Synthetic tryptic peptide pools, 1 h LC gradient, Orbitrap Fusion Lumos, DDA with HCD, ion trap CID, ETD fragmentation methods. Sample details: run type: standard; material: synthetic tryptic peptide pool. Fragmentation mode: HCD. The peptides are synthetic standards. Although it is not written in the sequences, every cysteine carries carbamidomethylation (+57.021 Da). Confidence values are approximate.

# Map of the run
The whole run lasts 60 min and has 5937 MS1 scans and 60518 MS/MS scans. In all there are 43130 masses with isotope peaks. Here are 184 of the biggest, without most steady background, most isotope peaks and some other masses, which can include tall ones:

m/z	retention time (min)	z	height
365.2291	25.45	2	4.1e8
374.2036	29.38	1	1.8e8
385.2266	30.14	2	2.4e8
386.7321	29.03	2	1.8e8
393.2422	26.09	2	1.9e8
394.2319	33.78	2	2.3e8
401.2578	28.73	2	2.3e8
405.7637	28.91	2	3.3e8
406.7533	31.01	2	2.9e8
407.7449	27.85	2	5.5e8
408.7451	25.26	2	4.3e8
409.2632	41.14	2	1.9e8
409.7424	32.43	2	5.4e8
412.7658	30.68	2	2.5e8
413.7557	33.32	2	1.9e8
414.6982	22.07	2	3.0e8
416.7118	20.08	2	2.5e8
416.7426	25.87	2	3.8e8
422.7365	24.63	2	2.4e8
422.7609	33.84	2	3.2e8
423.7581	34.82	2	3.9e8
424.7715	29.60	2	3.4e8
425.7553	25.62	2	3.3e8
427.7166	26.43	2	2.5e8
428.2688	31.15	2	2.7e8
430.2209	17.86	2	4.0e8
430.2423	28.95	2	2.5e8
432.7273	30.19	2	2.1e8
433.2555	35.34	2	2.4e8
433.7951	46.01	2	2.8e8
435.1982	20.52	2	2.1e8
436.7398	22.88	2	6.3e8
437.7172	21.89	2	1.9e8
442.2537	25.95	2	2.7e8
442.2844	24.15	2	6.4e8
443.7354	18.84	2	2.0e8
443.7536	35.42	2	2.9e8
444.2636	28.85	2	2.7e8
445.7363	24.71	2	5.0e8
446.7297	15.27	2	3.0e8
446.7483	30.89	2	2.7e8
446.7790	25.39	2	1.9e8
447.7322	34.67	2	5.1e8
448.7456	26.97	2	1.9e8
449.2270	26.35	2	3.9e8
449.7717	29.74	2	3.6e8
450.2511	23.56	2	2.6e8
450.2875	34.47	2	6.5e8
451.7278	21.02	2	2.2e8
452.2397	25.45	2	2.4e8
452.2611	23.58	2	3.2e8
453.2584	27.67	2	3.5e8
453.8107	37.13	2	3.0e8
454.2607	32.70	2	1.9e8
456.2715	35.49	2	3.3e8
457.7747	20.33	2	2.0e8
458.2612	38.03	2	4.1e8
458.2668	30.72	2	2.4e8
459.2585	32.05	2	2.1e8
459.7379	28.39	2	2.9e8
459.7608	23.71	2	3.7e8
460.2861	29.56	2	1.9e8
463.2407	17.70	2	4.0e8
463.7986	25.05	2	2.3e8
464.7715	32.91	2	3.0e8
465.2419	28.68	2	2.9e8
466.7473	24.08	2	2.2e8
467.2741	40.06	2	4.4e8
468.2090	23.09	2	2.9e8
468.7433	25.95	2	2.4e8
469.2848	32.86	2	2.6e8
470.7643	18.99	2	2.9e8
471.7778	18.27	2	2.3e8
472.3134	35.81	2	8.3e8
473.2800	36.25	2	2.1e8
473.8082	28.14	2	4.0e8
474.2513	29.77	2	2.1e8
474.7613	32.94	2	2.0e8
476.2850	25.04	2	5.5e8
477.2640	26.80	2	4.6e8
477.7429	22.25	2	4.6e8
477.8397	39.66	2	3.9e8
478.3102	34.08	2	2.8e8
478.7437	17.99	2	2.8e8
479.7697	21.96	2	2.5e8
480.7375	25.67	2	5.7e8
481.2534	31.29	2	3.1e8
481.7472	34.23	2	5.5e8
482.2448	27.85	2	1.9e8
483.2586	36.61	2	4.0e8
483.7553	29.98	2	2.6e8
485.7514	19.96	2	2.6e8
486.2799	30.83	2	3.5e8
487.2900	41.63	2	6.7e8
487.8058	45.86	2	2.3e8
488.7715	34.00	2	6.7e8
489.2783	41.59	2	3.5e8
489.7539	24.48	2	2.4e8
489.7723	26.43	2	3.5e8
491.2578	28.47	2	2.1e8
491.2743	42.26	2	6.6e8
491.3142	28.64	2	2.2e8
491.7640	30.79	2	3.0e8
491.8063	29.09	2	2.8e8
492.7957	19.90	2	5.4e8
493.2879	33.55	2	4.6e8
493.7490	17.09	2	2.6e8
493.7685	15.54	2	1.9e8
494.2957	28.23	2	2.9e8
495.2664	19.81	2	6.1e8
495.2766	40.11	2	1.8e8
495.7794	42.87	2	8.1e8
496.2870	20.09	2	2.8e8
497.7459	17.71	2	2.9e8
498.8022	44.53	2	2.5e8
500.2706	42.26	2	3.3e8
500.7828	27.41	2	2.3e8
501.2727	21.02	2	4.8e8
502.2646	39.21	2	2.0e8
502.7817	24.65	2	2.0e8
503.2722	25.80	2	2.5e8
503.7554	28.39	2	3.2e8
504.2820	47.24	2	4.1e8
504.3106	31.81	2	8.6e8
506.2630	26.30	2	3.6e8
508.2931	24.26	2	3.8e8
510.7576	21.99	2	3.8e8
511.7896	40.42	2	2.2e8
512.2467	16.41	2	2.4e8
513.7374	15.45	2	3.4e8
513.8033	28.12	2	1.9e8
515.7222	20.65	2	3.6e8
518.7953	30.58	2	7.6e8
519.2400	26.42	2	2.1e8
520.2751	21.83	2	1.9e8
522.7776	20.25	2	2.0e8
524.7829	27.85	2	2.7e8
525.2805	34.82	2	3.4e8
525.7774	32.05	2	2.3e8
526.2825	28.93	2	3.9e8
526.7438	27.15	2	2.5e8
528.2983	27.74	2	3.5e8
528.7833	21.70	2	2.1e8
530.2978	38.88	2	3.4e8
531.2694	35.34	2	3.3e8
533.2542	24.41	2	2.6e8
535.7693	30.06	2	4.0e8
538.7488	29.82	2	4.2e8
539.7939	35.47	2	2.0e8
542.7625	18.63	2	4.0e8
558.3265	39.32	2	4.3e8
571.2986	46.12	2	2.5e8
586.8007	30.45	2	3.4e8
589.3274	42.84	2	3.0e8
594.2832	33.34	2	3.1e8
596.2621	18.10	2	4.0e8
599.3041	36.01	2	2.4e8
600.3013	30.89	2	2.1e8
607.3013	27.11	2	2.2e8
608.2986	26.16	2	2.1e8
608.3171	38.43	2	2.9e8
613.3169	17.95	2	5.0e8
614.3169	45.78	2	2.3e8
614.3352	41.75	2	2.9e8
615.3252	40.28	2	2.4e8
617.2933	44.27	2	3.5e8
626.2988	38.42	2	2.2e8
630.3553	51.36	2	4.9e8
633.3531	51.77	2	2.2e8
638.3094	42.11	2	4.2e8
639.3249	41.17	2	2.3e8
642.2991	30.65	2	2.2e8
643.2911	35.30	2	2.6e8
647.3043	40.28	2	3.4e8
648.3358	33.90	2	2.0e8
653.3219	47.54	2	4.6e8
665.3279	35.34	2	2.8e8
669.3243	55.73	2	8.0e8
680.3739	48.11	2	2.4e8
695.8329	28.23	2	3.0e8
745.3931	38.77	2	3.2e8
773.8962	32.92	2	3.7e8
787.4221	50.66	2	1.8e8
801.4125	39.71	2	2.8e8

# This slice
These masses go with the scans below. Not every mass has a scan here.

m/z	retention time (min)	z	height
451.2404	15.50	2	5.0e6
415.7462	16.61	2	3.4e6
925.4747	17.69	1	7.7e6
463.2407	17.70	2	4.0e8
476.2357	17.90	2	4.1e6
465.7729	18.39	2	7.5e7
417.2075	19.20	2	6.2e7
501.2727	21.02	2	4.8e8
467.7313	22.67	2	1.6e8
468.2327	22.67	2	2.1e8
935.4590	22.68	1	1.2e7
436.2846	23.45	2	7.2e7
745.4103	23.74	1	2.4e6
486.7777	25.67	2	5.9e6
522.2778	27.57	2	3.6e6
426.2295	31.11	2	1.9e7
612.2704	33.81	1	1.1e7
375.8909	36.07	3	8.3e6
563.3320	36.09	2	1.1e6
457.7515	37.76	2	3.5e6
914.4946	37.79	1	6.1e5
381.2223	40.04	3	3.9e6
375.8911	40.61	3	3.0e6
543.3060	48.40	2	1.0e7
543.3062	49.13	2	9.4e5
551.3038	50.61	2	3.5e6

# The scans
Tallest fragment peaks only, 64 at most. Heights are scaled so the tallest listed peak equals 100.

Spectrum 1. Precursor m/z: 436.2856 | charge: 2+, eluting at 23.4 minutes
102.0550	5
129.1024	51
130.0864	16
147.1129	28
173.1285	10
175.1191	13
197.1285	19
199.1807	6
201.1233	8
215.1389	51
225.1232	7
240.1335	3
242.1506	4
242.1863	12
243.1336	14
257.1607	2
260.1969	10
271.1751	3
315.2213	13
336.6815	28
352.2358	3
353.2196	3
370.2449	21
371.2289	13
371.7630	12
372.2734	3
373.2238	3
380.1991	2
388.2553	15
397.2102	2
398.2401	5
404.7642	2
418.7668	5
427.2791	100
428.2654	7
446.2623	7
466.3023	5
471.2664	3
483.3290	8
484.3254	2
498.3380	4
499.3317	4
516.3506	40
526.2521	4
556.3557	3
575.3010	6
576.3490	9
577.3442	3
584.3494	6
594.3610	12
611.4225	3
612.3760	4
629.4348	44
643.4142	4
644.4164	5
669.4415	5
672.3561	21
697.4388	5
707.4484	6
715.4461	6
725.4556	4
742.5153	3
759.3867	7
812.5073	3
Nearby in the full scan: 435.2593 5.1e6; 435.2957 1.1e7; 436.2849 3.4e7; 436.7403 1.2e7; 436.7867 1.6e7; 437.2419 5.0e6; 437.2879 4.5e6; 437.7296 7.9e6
Explained peaks:
147.1129	y1 +K
260.1969	y2 +I
388.2553	y3 +Q
516.3506	y4 +K
629.4348	y5 +L
315.2213	y5^2
742.5153	y6 +L
371.7630	y6^2
243.1336	b2 +EL
612.3760	b5 +LKQ
725.4556	b6 +I
129.1024	y1-H2O
130.0864	y1-NH3
242.1863	y2-H2O
370.2449	y3-H2O
371.2289	y3-NH3
498.3380	y4-H2O
225.1232	b2-H2O
466.3023	b4-H2O
594.3610	b5-H2O
707.4484	b6-H2O
102.0550	a1
215.1389	a2
427.2791	precursor-H2O^2
242.1506	internal QI
257.1607	internal KQ
483.3290	internal LLKQ
Putative peptide: ELLKQIK (prob. 90%)

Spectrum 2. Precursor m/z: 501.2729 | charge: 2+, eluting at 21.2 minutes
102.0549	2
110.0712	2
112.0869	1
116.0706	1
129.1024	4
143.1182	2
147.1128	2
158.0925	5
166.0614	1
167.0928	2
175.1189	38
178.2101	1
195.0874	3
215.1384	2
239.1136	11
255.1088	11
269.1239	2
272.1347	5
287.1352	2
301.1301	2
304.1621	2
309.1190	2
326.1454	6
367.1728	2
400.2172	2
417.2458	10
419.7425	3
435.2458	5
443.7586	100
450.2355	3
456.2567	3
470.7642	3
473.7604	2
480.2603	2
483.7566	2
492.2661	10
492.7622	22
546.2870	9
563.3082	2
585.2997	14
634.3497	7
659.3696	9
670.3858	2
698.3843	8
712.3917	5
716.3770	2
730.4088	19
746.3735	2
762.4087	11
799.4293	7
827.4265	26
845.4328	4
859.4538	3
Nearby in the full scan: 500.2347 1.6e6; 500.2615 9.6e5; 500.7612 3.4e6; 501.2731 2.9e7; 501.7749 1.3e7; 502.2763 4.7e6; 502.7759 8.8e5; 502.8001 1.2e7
Explained peaks:
175.1189	y1 +R
304.1621	y2 +E
417.2458	y3 +L
546.2870	y4 +E
659.3696	y5 +I
730.4088	y6 +A
443.7586	y7^2 +R
272.1347	b2 +DR
456.2567	b4 +AI
585.2997	b5 +E
698.3843	b6 +L
827.4265	b7 +E
158.0925	y1-NH3
287.1352	y2-NH3
400.2172	y3-NH3
712.3917	y6-H2O
435.2458	y7-NH3^2
255.1088	b2-NH3
326.1454	b3-NH3
670.3858	a6
799.4293	a7
492.2661	precursor-H2O^2
492.7622	precursor-NH3^2
102.0549	imm(E)
112.0869	imm(R-NH3)
Putative peptide: DRAIELER (prob. 98%)

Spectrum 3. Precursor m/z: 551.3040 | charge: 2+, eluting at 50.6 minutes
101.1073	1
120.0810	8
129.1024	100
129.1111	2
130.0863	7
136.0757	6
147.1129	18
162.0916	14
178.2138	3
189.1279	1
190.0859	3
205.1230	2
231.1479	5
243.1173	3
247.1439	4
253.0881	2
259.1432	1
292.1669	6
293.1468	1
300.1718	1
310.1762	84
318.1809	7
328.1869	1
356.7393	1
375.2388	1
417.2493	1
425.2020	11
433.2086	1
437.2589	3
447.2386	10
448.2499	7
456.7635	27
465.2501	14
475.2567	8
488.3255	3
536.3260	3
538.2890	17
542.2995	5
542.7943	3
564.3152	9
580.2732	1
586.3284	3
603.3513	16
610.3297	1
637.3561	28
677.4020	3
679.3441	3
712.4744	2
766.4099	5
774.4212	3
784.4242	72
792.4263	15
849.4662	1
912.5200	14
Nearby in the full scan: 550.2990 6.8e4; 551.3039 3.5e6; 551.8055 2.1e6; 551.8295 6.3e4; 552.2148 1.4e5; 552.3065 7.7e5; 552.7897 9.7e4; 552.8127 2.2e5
Explained peaks:
147.1129	y1 +K
310.1762	y2 +Y
425.2020	y3 +D
538.2890	y4 +L
637.3561	y5 +V
784.4242	y6 +F
912.5200	y7 +K
456.7635	y7^2
190.0859	b1 +(ac)-F
318.1809	b2 +K
465.2501	b3 +F
564.3152	b4 +V
677.4020	b5 +L
792.4263	b6 +D
129.1024	y1-H2O
130.0863	y1-NH3
292.1669	y2-H2O
293.1468	y2-NH3
766.4099	y6-H2O
448.2499	y7-NH3^2
300.1718	b2-H2O
447.2386	b3-H2O
774.4212	b6-H2O
162.0916	a1
437.2589	a3
536.3260	a4
542.2995	precursor-H2O^2
542.7943	precursor-NH3^2
247.1439	internal FV
328.1869	internal VLD
375.2388	internal KFV
475.2567	internal FVLD
488.3255	internal KFVL
101.1073	imm(K)
120.0810	imm(F)
136.0757	imm(Y)
Putative peptide: (ac)-FKFVLDYK (prob. 90%)

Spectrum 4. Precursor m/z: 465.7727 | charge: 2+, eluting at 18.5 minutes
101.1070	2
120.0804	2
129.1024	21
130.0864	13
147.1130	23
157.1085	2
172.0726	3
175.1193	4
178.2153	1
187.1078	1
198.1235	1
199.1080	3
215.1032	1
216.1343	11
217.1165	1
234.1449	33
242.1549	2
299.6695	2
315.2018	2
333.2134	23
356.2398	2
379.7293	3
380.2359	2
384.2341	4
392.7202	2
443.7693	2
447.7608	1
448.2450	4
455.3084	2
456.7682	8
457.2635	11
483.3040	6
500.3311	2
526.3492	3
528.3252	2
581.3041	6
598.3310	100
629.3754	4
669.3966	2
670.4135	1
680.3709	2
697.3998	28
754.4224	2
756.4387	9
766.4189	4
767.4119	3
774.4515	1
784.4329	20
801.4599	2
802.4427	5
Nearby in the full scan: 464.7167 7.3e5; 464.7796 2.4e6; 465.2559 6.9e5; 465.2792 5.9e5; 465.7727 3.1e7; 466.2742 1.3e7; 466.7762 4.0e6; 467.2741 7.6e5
Explained peaks:
147.1130	y1 +K
234.1449	y2 +S
333.2134	y3 +V
448.2450	y4 +D
384.2341	b3 +RNI
483.3040	b4 +V
242.1549	b4^2
598.3310	b5 +D
299.6695	b5^2
697.3998	b6 +V
784.4329	b7 +S
392.7202	b7^2
129.1024	y1-H2O
130.0864	y1-NH3
216.1343	y2-H2O
217.1165	y2-NH3
315.2018	y3-H2O
581.3041	b5-NH3
680.3709	b6-NH3
766.4189	b7-H2O
767.4119	b7-NH3
356.2398	a3
455.3084	a4
756.4387	a7
456.7682	precursor-H2O^2
457.2635	precursor-NH3^2
187.1078	internal VS
215.1032	internal VD
101.1070	imm(K)
Putative peptide: RNIVDVSK (prob. 95%)

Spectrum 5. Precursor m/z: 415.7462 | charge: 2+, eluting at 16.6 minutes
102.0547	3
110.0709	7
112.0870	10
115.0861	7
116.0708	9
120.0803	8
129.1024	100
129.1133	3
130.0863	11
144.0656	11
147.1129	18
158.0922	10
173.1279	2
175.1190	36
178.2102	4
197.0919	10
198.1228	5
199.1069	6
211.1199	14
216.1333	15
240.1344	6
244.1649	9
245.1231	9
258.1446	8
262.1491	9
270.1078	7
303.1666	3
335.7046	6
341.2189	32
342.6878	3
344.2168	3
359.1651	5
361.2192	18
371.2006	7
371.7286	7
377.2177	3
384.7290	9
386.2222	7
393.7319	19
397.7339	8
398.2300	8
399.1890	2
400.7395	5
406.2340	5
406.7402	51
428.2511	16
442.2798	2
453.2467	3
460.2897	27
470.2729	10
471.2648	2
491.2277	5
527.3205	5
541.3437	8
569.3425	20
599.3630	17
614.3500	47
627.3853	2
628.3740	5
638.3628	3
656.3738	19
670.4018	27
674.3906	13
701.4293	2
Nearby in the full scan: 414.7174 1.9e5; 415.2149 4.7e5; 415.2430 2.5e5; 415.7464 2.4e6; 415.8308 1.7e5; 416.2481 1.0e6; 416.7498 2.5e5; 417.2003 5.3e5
Explained peaks:
147.1129	y1 +K
244.1649	y2 +P
341.2189	y3 +P
428.2511	y4 +S
527.3205	y5 +V
614.3500	y6 +S
371.7286	y7^2 +K
216.1333	b2 +SK
303.1666	b3 +S
129.1024	y1-H2O
130.0863	y1-NH3
198.1228	b2-H2O
199.1069	b2-NH3
406.2340	precursor-H2O^2
Putative peptide: SKSVSPPK picked at isotope +1 (prob. 99%)

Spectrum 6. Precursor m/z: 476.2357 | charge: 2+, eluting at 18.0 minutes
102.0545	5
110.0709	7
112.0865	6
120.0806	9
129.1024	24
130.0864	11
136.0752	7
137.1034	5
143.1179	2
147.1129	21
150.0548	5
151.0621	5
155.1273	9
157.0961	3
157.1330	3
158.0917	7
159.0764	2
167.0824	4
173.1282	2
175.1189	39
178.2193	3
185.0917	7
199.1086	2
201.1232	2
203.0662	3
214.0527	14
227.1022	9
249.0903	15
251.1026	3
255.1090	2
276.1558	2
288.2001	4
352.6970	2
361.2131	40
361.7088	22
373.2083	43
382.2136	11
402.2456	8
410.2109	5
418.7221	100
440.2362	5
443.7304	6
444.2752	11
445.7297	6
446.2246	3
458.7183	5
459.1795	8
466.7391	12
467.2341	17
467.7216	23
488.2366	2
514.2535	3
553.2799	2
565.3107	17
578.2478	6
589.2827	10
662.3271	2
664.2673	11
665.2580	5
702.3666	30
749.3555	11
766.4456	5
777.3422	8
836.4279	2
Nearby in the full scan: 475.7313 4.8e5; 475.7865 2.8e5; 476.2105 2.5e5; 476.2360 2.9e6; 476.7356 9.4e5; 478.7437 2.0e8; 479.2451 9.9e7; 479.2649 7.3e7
Explained peaks:
147.1129	y1 +K
276.1558	y2 +E
373.2083	y3 +P
488.2366	y4 +D
589.2827	y5 +T
702.3666	y6 +L
249.0903	b2 +TM(ox)
578.2478	b5 +LTD
129.1024	y1-H2O
130.0864	y1-NH3
185.0917	b2-CH4SO
514.2535	b5-CH4SO
443.7304	precursor-CH4SO^2
102.0545	imm(E)
Putative peptide: TM(ox)LTDPEK picked at isotope +1 (prob. 90%)

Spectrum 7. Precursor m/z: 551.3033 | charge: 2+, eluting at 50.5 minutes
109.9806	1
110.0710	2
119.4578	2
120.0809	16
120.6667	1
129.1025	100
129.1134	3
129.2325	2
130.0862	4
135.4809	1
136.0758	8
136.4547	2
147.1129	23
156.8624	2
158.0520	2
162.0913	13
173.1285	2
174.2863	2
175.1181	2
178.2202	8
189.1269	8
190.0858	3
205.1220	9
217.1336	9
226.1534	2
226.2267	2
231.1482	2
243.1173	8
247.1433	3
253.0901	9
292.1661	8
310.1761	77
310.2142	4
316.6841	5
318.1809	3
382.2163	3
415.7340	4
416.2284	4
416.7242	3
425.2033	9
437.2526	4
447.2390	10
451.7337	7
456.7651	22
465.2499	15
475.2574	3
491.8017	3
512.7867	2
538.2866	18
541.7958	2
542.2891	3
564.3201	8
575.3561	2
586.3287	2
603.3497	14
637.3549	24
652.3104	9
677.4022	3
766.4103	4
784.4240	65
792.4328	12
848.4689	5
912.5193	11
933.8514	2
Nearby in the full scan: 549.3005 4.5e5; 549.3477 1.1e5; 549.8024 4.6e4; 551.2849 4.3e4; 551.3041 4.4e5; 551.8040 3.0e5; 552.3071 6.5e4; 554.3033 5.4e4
Same precursor as scan 3 and at about the same time. Recurring here: that scan's y1, y2, y3, y4, y5, y6, y7 and y7^2.
Explained peaks:
147.1129	y1 +K
310.1761	y2 +Y
425.2033	y3 +D
538.2866	y4 +L
637.3549	y5 +V
784.4240	y6 +F
912.5193	y7 +K
456.7651	y7^2
190.0858	b1 +(ac)-F
318.1809	b2 +K
465.2499	b3 +F
564.3201	b4 +V
677.4022	b5 +L
792.4328	b6 +D
129.1025	y1-H2O
130.0862	y1-NH3
292.1661	y2-H2O
766.4103	y6-H2O
447.2390	b3-H2O
162.0913	a1
437.2526	a3
247.1433	internal FV
475.2574	internal FVLD
120.0809	imm(F)
136.0758	imm(Y)
Putative peptide: (ac)-FKFVLDYK (prob. 90%)

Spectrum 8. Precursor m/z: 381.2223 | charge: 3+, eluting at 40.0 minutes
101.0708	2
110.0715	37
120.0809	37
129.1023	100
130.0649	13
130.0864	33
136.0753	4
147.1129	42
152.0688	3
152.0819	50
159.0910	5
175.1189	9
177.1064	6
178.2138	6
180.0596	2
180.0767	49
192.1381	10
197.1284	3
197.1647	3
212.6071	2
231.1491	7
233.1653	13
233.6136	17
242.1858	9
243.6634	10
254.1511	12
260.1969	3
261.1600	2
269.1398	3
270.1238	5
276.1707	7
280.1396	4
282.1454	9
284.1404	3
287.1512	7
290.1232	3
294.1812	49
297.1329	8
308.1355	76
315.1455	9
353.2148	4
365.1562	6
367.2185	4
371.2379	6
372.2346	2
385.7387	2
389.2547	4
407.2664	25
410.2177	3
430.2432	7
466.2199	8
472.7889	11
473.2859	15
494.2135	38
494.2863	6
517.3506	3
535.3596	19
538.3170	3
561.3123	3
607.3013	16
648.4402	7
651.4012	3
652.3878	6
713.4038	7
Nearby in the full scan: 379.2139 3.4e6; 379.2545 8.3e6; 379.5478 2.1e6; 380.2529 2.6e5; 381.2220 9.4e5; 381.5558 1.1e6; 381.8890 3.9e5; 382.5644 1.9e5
Explained peaks:
147.1129	y1 +K
294.1812	y2 +F
407.2664	y3 +I
535.3596	y4 +K
648.4402	y5 +I
180.0767	b1 +(ac)-H
308.1355	b2 +Q
494.2135	b3 +W
607.3013	b4 +I
129.1023	y1-H2O
130.0864	y1-NH3
276.1707	y2-H2O
389.2547	y3-H2O
517.3506	y4-H2O
473.2859	y7-NH3^2
290.1232	b2-H2O
152.0819	a1
280.1396	a2
466.2199	a3
233.1653	internal IF-CO
242.1858	internal IK
261.1600	internal IF
287.1512	internal QW-CO
315.1455	internal QW
101.0708	imm(Q)
110.0715	imm(H)
120.0809	imm(F)
159.0910	imm(W)
Putative peptide: (ac)-HQWIKIFK (prob. 90%)

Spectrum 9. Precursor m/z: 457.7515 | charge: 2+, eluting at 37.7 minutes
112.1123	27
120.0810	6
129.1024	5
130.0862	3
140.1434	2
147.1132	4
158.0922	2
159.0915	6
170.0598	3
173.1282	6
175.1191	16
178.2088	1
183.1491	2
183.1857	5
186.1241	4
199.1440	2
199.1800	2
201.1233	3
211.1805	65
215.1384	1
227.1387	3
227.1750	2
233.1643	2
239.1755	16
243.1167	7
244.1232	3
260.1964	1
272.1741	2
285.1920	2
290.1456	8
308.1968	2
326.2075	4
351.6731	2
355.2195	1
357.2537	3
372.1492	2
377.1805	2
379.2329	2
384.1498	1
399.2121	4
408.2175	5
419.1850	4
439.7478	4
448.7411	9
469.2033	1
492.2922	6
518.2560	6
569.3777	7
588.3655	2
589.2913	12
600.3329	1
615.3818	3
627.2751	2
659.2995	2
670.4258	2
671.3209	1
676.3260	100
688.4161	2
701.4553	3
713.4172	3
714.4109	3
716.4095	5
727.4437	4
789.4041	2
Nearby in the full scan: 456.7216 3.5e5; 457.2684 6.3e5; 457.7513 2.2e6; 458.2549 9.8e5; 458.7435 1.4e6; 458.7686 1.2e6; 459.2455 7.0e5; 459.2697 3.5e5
Explained peaks:
175.1191	y1 +R
290.1456	y2 +D
419.1850	y3 +E
518.2560	y4 +V
589.2913	y5 +A
676.3260	y6 +S
789.4041	y7 +L
239.1755	b2 +(+26)-VL
326.2075	b3 +S
158.0922	y1-NH3
659.2995	y6-NH3
308.1968	b3-H2O
379.2329	b4-H2O
211.1805	a2
448.7411	precursor-H2O^2
173.1282	internal LS-CO
201.1233	internal LS
Putative peptide: (+26)-VLSAVEDR (prob. 85%)

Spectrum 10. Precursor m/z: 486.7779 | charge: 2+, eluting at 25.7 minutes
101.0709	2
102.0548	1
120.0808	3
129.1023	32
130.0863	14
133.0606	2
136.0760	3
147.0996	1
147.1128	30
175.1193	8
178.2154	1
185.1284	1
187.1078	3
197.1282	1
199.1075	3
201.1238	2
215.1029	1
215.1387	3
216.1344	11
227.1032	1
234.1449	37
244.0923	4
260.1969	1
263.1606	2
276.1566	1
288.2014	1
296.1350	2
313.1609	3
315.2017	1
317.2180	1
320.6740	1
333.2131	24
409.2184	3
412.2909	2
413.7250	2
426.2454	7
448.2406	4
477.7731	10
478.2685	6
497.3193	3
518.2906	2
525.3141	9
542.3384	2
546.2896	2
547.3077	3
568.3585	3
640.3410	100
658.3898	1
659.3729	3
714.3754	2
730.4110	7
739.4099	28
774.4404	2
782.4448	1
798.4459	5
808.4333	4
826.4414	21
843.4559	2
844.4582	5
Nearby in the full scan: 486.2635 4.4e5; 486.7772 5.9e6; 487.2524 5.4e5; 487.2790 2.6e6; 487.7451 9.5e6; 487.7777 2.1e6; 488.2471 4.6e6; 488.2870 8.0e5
Compared with scan 4, the neutral mass is about 42.01 Da heavier. Recurring here: scan 4's y1, y2, y3 and y4. Moved by the same mass, divided by the ion's charge: scan 4's b3 to 426.2454, b4 to 525.3141, b4^2 to 263.1606, b5 to 640.3410, b5^2 to 320.6740.
Explained peaks:
147.1128	y1 +K
234.1449	y2 +S
333.2131	y3 +V
448.2406	y4 +D
547.3077	y5 +V
774.4404	y7 +NI
313.1609	b2 +(ac)-RN
426.2454	b3 +I
525.3141	b4 +V
263.1606	b4^2
640.3410	b5 +D
320.6740	b5^2
739.4099	b6 +V
826.4414	b7 +S
413.7250	b7^2
129.1023	y1-H2O
130.0863	y1-NH3
216.1344	y2-H2O
315.2017	y3-H2O
296.1350	b2-NH3
409.2184	b3-NH3
808.4333	b7-H2O
497.3193	a4
798.4459	a7
477.7731	precursor-H2O^2
478.2685	precursor-NH3^2
187.1078	internal VS
215.1029	internal VD
Putative peptide: (ac)-RNIVDVSK (prob. 85%)

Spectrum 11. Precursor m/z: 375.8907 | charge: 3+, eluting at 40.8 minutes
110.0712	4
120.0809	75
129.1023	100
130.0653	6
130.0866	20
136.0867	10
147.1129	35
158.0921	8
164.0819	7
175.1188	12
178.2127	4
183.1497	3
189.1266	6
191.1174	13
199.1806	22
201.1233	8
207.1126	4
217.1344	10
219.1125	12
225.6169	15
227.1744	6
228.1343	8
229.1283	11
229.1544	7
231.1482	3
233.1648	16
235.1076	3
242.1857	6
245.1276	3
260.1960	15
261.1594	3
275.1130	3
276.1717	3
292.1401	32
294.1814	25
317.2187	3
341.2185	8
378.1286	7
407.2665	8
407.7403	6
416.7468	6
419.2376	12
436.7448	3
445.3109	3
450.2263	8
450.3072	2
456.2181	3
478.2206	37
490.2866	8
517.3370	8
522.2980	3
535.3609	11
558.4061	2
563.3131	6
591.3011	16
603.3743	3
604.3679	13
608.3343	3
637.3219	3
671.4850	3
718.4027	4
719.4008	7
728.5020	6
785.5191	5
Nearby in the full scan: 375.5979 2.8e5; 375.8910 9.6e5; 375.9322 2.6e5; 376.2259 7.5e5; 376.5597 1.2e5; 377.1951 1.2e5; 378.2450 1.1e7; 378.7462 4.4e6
Compared with scan 8, this peptide measures about 15.99 Da lighter. Recurring here: scan 8's y1, y2, y3 and y4. Shifted by that mass: scan 8's b1 to 164.0819, b2 to 292.1401, b3 to 478.2206, b4 to 591.3011.
Explained peaks:
147.1129	y1 +K
294.1814	y2 +F
407.2665	y3 +I
535.3609	y4 +K
164.0819	b1 +(+26)-H
292.1401	b2 +Q
478.2206	b3 +W
591.3011	b4 +I
719.4008	b5 +K
416.7468	b6^2 +I
129.1023	y1-H2O
130.0866	y1-NH3
276.1717	y2-H2O
275.1130	b2-NH3
407.7403	b6-H2O^2
136.0867	a1
450.2263	a3
563.3131	a4
233.1648	internal IF-CO
242.1857	internal IK
261.1594	internal IF
110.0712	imm(H)
120.0809	imm(F)
Putative peptide: (+26)-HQWIKIFK (prob. 90%)

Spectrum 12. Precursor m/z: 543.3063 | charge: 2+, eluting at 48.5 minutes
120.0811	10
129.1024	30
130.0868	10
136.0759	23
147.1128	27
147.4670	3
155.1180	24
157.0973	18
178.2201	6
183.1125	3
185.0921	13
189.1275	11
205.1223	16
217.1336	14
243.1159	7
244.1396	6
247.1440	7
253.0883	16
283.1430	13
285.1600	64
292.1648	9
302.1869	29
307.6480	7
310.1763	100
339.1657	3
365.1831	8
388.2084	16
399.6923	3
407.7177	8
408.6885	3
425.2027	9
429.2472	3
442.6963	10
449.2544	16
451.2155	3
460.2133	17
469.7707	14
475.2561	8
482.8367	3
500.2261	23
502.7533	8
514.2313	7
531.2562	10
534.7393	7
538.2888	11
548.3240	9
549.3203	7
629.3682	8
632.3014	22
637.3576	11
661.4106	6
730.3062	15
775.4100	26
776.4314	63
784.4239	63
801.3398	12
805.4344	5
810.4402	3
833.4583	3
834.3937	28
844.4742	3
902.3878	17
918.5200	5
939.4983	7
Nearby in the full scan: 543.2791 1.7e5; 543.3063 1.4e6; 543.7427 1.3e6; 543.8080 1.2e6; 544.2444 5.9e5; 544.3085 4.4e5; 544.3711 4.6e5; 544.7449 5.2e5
Against scan 7, the neutral mass is about 15.99 Da lighter. Shared peaks include that scan's y1, y2, y3, y4, y5 and y6. Moved by the same mass: scan 7's b2 to 302.1869, b3 to 449.2544, b4 to 548.3240, b5 to 661.4106, b6 to 776.4314.
Explained peaks:
147.1128	y1 +K
310.1763	y2 +Y
425.2027	y3 +D
538.2888	y4 +L
637.3576	y5 +V
784.4239	y6 +F
302.1869	b2 +(+26)-FK
449.2544	b3 +F
548.3240	b4 +V
661.4106	b5 +L
776.4314	b6 +D
939.4983	b7 +Y
129.1024	y1-H2O
130.0868	y1-NH3
292.1648	y2-H2O
285.1600	b2-NH3
247.1440	internal FV
475.2561	internal FVLD
120.0811	imm(F)
136.0759	imm(Y)
Putative peptide: (+26)-FKFVLDYK (prob. 80%)

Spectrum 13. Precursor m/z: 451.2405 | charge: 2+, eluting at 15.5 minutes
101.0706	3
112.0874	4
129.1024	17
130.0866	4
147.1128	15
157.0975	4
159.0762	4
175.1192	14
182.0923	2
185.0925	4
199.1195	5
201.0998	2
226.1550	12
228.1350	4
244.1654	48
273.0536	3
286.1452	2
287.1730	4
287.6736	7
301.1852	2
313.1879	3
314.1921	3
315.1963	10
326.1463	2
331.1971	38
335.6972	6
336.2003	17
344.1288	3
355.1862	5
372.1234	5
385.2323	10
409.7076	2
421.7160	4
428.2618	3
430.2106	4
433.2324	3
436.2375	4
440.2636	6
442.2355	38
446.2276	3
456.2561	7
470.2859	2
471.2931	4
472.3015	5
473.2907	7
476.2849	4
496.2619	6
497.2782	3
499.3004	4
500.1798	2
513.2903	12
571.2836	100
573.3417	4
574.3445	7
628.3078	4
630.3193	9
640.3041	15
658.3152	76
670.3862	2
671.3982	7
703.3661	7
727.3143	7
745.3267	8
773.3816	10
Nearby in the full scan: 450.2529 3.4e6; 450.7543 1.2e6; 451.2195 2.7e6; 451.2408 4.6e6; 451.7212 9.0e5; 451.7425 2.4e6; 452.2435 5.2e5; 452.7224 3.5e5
Explained peaks:
147.1128	y1 +K
244.1654	y2 +P
331.1971	y3 +S
446.2276	y4 +D
703.3661	y7 +GSI
199.1195	b1 +(ac)-R
456.2561	b4 +GSI
571.2836	b5 +D
286.1452	b5^2
658.3152	b6 +S
129.1024	y1-H2O
130.0866	y1-NH3
226.1550	y2-H2O
313.1879	y3-H2O
326.1463	b3-NH3
640.3041	b6-H2O
428.2618	a4
630.3193	a6
442.2355	precursor-H2O^2
157.0975	internal SP-CO
185.0925	internal SP
112.0874	imm(R-NH3)
Putative peptide: (ac)-RGSIDSPK (prob. 85%)

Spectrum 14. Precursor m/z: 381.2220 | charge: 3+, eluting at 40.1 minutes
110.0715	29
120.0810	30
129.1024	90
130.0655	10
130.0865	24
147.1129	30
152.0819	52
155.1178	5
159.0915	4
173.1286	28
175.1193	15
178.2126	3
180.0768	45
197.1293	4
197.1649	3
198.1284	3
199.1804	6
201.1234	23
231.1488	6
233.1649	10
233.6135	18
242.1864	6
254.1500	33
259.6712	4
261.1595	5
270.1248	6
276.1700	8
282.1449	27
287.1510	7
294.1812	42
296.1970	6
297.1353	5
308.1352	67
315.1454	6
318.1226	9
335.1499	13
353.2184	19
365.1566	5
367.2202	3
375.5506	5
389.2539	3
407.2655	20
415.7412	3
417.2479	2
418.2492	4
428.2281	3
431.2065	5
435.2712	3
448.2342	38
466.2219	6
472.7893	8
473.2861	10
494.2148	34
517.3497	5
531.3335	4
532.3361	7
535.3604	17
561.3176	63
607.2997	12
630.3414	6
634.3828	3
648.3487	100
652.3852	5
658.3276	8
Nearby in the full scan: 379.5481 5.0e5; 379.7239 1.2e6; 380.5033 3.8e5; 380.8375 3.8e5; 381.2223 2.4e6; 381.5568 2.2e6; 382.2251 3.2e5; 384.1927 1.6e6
Same precursor as scan 8 and at about the same time. Recurring here: that scan's b1, b2, b3, b4, y1, y2, y3 and y4.
Explained peaks:
147.1129	y1 +K
294.1812	y2 +F
407.2655	y3 +I
535.3604	y4 +K
180.0768	b1 +(ac)-H
308.1352	b2 +Q
494.2148	b3 +W
607.2997	b4 +I
129.1024	y1-H2O
130.0865	y1-NH3
276.1700	y2-H2O
389.2539	y3-H2O
517.3497	y4-H2O
259.6712	y4-NH3^2
473.2861	y7-NH3^2
415.7412	b6-H2O^2
152.0819	a1
466.2219	a3
375.5506	precursor-NH3^3
233.1649	internal IF-CO
242.1864	internal IK
261.1595	internal IF
287.1510	internal QW-CO
315.1454	internal QW
428.2281	internal QWI
110.0715	imm(H)
120.0810	imm(F)
159.0915	imm(W)
Putative peptide: (ac)-HQWIKIFK (prob. 85%)

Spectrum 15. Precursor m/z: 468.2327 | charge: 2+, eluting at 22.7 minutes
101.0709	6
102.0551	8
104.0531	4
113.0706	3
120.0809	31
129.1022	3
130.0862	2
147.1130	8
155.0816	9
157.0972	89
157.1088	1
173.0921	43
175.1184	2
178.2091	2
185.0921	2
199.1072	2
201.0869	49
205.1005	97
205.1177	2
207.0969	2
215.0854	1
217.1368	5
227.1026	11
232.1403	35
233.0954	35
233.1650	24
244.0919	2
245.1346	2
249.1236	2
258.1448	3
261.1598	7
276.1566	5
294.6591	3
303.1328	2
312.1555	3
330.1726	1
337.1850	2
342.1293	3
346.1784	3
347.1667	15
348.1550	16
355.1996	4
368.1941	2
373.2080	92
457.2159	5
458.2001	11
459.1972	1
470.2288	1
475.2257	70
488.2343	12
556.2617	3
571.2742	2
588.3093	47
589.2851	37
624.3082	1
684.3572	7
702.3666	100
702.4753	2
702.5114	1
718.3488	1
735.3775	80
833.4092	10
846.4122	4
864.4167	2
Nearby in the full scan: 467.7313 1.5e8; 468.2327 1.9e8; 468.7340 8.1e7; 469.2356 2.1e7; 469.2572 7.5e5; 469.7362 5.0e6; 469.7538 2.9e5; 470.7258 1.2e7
Explained peaks:
147.1130	y1 +K
276.1566	y2 +E
373.2080	y3 +P
488.2343	y4 +D
589.2851	y5 +T
702.3666	y6 +L
833.4092	y7 +M
233.0954	b2 +TM
346.1784	b3 +L
129.1022	y1-H2O
130.0862	y1-NH3
258.1448	y2-H2O
355.1996	y3-H2O
470.2288	y4-H2O
571.2742	y5-H2O
684.3572	y6-H2O
215.0854	b2-H2O
205.1005	a2
199.1072	internal PE-CO
227.1026	internal PE
342.1293	internal DPE
102.0551	imm(E)
104.0531	imm(M)
Putative peptide: TMLTDPEK picked at isotope +1 (prob. 99%)

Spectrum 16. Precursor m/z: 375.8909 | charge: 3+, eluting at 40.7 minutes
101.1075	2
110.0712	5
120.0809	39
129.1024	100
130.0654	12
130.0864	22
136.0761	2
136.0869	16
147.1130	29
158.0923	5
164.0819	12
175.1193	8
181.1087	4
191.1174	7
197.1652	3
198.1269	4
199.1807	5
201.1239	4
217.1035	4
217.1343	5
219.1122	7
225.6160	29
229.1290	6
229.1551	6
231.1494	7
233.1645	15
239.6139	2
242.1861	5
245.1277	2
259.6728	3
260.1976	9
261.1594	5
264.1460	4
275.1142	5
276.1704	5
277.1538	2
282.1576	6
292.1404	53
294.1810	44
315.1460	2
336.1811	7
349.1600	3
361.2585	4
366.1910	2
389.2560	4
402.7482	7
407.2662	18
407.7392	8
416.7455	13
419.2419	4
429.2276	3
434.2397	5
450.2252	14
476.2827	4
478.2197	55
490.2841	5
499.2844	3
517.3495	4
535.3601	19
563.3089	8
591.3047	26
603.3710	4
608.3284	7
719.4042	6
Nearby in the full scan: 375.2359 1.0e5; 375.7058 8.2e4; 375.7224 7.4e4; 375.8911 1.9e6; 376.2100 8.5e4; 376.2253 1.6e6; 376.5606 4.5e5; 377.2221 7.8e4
The same precursor as scan 11 and at about the same time. Recurring here: that scan's b3, b4, b5, b6^2, y1, y2, y3 and y4.
Explained peaks:
147.1130	y1 +K
294.1810	y2 +F
407.2662	y3 +I
535.3601	y4 +K
164.0819	b1 +(+26)-H
292.1404	b2 +Q
478.2197	b3 +W
239.6139	b3^2
591.3047	b4 +I
719.4042	b5 +K
416.7455	b6^2 +I
490.2841	b7^2 +F
129.1024	y1-H2O
130.0864	y1-NH3
276.1704	y2-H2O
277.1538	y2-NH3
389.2560	y3-H2O
517.3495	y4-H2O
259.6728	y4-NH3^2
275.1142	b2-NH3
407.7392	b6-H2O^2
136.0869	a1
264.1460	a2
450.2252	a3
563.3089	a4
233.1645	internal IF-CO
242.1861	internal IK
261.1594	internal IF
315.1460	internal QW
101.1075	imm(K)
110.0712	imm(H)
120.0809	imm(F)
Putative peptide: (+26)-HQWIKIFK (prob. 90%)

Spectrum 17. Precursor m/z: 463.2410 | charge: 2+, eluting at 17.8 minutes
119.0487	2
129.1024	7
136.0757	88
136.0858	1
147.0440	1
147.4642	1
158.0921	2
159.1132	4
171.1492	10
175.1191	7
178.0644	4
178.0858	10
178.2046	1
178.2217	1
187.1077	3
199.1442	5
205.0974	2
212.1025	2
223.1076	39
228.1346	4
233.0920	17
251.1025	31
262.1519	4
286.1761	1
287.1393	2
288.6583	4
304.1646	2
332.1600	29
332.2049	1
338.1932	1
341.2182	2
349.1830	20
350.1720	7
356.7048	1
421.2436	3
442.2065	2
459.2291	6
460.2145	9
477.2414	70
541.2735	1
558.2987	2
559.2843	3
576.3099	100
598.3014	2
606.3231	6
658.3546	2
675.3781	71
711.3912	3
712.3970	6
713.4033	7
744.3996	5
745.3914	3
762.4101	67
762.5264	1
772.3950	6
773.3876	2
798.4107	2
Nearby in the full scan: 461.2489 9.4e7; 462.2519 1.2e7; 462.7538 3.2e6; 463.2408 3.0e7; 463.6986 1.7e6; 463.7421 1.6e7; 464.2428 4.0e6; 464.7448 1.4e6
Explained peaks:
175.1191	y1 +R
262.1519	y2 +S
349.1830	y3 +S
477.2414	y4 +Q
576.3099	y5 +V
288.6583	y5^2
675.3781	y6 +V
338.1932	y6^2
762.4101	y7 +S
251.1025	b2 +YS
350.1720	b3 +V
158.0921	y1-NH3
459.2291	y4-H2O
460.2145	y4-NH3
558.2987	y5-H2O
658.3546	y6-NH3
744.3996	y7-H2O
233.0920	b2-H2O
332.1600	b3-H2O
559.2843	b5-H2O
223.1076	a2
159.1132	internal SV-CO
171.1492	internal VV-CO
187.1077	internal SV
199.1442	internal VV
228.1346	internal VQ
286.1761	internal SVV
136.0757	imm(Y)
Putative peptide: YSVVQSSR (prob. 99%)

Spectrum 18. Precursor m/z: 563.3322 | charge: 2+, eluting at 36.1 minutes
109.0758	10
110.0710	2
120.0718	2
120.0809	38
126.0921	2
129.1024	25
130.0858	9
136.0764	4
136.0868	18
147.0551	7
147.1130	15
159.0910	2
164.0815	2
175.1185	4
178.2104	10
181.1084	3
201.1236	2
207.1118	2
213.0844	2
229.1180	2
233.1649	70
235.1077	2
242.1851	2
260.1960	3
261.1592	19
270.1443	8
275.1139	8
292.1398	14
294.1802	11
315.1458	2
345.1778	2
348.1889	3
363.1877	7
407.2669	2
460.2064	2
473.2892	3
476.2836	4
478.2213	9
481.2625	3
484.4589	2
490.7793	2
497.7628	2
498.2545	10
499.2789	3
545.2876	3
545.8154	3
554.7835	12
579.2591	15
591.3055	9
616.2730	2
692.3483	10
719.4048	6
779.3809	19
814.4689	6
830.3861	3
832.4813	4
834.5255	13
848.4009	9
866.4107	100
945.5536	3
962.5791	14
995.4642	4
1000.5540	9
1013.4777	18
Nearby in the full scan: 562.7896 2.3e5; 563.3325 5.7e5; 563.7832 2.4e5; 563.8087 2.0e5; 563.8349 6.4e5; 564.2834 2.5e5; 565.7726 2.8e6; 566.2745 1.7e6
Same neutral mass as scan 11, in a different charge state, but 5 min earlier. The peaks in common include scan 11's b1, b2, b3, b4, b5, y1, y2 and y3.
Explained peaks:
147.1130	y1 +K
294.1802	y2 +F
407.2669	y3 +I
834.5255	y6 +WIK
962.5791	y7 +Q
164.0815	b1 +(+26)-H
292.1398	b2 +Q
478.2213	b3 +W
591.3055	b4 +I
719.4048	b5 +K
832.4813	b6 +I
129.1024	y1-H2O
130.0858	y1-NH3
945.5536	y7-NH3
473.2892	y7-NH3^2
275.1139	b2-NH3
460.2064	b3-H2O
814.4689	b6-H2O
136.0868	a1
110.0710	imm(H)
120.0809	imm(F)
159.0910	imm(W)
Putative peptide: (+26)-HQWIKIFK (prob. 85%)

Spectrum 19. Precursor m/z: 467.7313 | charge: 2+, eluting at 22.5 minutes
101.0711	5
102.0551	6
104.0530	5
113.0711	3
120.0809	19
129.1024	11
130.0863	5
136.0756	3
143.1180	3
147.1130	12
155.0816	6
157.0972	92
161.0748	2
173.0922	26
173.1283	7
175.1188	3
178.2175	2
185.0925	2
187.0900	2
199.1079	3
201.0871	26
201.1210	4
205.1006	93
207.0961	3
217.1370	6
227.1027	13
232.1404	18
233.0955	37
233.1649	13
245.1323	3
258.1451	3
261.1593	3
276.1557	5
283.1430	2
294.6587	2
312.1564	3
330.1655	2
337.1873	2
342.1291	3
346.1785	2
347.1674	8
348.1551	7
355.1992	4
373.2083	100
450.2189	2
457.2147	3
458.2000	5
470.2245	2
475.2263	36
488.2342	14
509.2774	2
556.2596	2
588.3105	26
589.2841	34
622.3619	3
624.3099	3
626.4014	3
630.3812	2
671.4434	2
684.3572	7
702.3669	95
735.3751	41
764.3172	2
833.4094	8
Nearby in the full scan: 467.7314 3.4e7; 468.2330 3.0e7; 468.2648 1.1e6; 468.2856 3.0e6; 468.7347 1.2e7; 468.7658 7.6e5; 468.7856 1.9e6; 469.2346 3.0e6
Explained peaks:
147.1130	y1 +K
276.1557	y2 +E
373.2083	y3 +P
488.2342	y4 +D
589.2841	y5 +T
702.3669	y6 +L
833.4094	y7 +M
233.0955	b2 +TM
346.1785	b3 +L
129.1024	y1-H2O
130.0863	y1-NH3
258.1451	y2-H2O
355.1992	y3-H2O
470.2245	y4-H2O
684.3572	y6-H2O
205.1006	a2
199.1079	internal PE-CO
217.1370	internal ML-CO
227.1027	internal PE
245.1323	internal ML
312.1564	internal LTD-H2O
330.1655	internal LTD
342.1291	internal DPE
102.0551	imm(E)
104.0530	imm(M)
Putative peptide: TMLTDPEK (prob. 99%)

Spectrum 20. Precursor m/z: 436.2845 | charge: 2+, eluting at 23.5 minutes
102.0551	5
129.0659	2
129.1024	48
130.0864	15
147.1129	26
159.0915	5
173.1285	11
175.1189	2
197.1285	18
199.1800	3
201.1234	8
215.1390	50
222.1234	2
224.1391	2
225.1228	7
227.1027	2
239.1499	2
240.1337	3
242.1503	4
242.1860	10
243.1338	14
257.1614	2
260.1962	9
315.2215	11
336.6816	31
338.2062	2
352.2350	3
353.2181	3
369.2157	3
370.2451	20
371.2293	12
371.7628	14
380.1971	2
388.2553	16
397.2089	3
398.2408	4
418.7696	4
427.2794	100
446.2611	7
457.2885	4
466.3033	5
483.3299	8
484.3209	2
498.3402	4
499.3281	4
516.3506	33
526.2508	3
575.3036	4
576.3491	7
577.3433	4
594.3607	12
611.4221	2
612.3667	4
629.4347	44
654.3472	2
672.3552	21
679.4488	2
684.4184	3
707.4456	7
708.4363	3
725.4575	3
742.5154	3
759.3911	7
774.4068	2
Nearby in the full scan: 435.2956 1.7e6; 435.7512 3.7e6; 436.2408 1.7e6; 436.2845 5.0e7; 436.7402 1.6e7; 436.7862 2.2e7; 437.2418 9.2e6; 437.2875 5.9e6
Same precursor as scan 1 and at about the same time. The peaks in common include scan 1's y1, y2, y3, y4, y5, y5^2, y6 and y6^2.
Explained peaks:
147.1129	y1 +K
260.1962	y2 +I
388.2553	y3 +Q
516.3506	y4 +K
629.4347	y5 +L
315.2215	y5^2
742.5154	y6 +L
371.7628	y6^2
243.1338	b2 +EL
612.3667	b5 +LKQ
725.4575	b6 +I
129.1024	y1-H2O
130.0864	y1-NH3
242.1860	y2-H2O
370.2451	y3-H2O
371.2293	y3-NH3
498.3402	y4-H2O
499.3281	y4-NH3
225.1228	b2-H2O
338.2062	b3-H2O
466.3033	b4-H2O
594.3607	b5-H2O
707.4456	b6-H2O
708.4363	b6-NH3
102.0551	a1
215.1390	a2
427.2794	precursor-H2O^2
242.1503	internal QI
257.1614	internal KQ
483.3299	internal LLKQ
Putative peptide: ELLKQIK (prob. 90%)

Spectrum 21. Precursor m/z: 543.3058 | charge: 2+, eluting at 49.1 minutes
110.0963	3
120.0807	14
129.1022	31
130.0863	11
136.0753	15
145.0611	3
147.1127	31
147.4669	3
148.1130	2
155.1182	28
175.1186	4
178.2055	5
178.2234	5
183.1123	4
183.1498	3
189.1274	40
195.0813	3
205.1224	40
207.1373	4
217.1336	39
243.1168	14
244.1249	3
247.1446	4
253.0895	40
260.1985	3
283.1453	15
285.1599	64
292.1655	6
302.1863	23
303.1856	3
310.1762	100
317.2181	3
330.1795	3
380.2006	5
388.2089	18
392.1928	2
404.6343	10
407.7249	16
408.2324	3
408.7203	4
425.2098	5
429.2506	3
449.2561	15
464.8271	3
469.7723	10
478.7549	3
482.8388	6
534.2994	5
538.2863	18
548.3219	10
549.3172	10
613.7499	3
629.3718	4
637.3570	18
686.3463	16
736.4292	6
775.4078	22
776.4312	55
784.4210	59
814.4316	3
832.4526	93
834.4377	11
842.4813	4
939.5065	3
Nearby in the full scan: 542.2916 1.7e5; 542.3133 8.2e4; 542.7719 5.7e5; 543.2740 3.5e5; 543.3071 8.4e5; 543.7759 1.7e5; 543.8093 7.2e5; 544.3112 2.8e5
Compared with scan 7, the neutral mass is about 16.00 Da lighter. Recurring here: that scan's y1, y2, y3, y4, y5 and y6. Moved by the same mass: that scan's b2 to 302.1863, b3 to 449.2561, b4 to 548.3219, b6 to 776.4312.
Explained peaks:
147.1127	y1 +K
310.1762	y2 +Y
425.2098	y3 +D
538.2863	y4 +L
637.3570	y5 +V
784.4210	y6 +F
302.1863	b2 +(+26)-FK
449.2561	b3 +F
548.3219	b4 +V
776.4312	b6 +LD
939.5065	b7 +Y
129.1022	y1-H2O
130.0863	y1-NH3
292.1655	y2-H2O
285.1599	b2-NH3
534.2994	precursor-H2O^2
247.1446	internal FV
120.0807	imm(F)
136.0753	imm(Y)
Putative peptide: (+26)-FKFVLDYK (prob. 80%)

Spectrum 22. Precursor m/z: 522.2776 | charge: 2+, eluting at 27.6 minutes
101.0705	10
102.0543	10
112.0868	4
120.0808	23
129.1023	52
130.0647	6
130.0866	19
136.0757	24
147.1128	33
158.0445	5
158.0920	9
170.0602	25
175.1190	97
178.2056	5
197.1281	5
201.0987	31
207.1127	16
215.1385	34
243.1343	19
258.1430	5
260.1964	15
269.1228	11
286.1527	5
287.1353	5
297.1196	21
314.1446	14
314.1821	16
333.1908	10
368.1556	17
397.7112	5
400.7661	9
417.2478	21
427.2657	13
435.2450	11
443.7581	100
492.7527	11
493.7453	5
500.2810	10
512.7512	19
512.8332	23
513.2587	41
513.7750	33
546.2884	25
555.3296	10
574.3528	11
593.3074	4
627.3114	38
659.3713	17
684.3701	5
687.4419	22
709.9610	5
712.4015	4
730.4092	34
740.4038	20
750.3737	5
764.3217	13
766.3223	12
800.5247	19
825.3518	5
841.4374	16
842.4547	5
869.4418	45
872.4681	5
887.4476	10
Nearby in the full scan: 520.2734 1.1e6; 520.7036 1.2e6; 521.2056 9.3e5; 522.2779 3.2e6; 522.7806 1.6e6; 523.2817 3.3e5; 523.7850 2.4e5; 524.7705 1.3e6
Against scan 2, the neutral mass is about 42.01 Da heavier. Recurring here: scan 2's y1, y3, y4, y5, y6 and y7^2. Moved by the same mass: scan 2's b2 to 314.1446, b5 to 627.3114, b6 to 740.4038, b7 to 869.4418.
Explained peaks:
175.1190	y1 +R
417.2478	y3 +LE
546.2884	y4 +E
659.3713	y5 +I
730.4092	y6 +A
443.7581	y7^2 +R
158.0445	b1 +(ac)-D
314.1446	b2 +R
627.3114	b5 +AIE
740.4038	b6 +L
869.4418	b7 +E
158.0920	y1-NH3
287.1353	y2-NH3
712.4015	y6-H2O
435.2450	y7-NH3^2
297.1196	b2-NH3
368.1556	b3-NH3
286.1527	a2
841.4374	a7
215.1385	internal IE-CO
243.1343	internal IE
102.0543	imm(E)
112.0868	imm(R-NH3)
Putative peptide: (ac)-DRAIELER (prob. 85%)

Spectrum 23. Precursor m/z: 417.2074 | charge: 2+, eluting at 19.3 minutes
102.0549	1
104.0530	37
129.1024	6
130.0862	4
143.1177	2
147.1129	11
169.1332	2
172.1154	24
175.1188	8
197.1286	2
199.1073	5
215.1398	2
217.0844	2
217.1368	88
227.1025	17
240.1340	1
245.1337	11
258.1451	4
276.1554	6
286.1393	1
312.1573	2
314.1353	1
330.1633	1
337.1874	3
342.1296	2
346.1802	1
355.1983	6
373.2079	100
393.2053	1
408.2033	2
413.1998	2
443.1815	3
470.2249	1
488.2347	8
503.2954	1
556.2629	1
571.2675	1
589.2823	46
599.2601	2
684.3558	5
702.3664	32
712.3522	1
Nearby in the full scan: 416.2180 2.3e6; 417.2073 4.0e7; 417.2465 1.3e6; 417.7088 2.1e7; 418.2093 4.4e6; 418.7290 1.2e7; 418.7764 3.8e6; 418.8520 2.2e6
Against scan 19, this peptide measures about 101.05 Da lighter. Shared peaks include that scan's y1, y2, y3, y4, y5 and y6. Moved by the same mass: that scan's b3 to 245.1337 (b2 here).
Explained peaks:
147.1129	y1 +K
276.1554	y2 +E
373.2079	y3 +P
488.2347	y4 +D
589.2823	y5 +T
702.3664	y6 +L
245.1337	b2 +ML
346.1802	b3 +T
129.1024	y1-H2O
130.0862	y1-NH3
258.1451	y2-H2O
355.1983	y3-H2O
470.2249	y4-H2O
571.2675	y5-H2O
286.1393	y5-H2O^2
684.3558	y6-H2O
217.1368	a2
408.2033	precursor-H2O^2
197.1286	internal LT-H2O
199.1073	internal PE-CO
215.1398	internal LT
227.1025	internal PE
312.1573	internal LTD-H2O
314.1353	internal TDP
330.1633	internal LTD
342.1296	internal DPE
102.0549	imm(E)
104.0530	imm(M)
Putative peptide: MLTDPEK (prob. 99%)

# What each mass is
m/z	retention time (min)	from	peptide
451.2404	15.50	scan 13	(ac)-RGSIDSPK
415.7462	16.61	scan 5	SKSVSPPK picked at isotope +1
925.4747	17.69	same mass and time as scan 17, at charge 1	YSVVQSSR
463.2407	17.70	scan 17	YSVVQSSR
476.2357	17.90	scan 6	TM(ox)LTDPEK picked at isotope +1
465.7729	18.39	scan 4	RNIVDVSK
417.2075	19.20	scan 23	MLTDPEK
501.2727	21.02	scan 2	DRAIELER
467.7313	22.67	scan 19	TMLTDPEK
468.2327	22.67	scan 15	TMLTDPEK picked at isotope +1
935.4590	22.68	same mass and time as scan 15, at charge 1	TMLTDPEK picked at isotope +1
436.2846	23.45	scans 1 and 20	ELLKQIK
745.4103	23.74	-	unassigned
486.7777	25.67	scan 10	(ac)-RNIVDVSK
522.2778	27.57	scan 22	(ac)-DRAIELER
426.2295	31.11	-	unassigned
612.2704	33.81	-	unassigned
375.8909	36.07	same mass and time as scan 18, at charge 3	(+26)-HQWIKIFK
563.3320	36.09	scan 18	(+26)-HQWIKIFK
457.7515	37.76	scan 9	(+26)-VLSAVEDR
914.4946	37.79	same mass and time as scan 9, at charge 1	(+26)-VLSAVEDR
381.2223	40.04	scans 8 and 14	(ac)-HQWIKIFK
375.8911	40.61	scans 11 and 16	(+26)-HQWIKIFK
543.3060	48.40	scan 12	(+26)-FKFVLDYK (uncertain)
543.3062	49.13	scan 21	(+26)-FKFVLDYK (uncertain)
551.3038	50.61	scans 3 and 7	(ac)-FKFVLDYK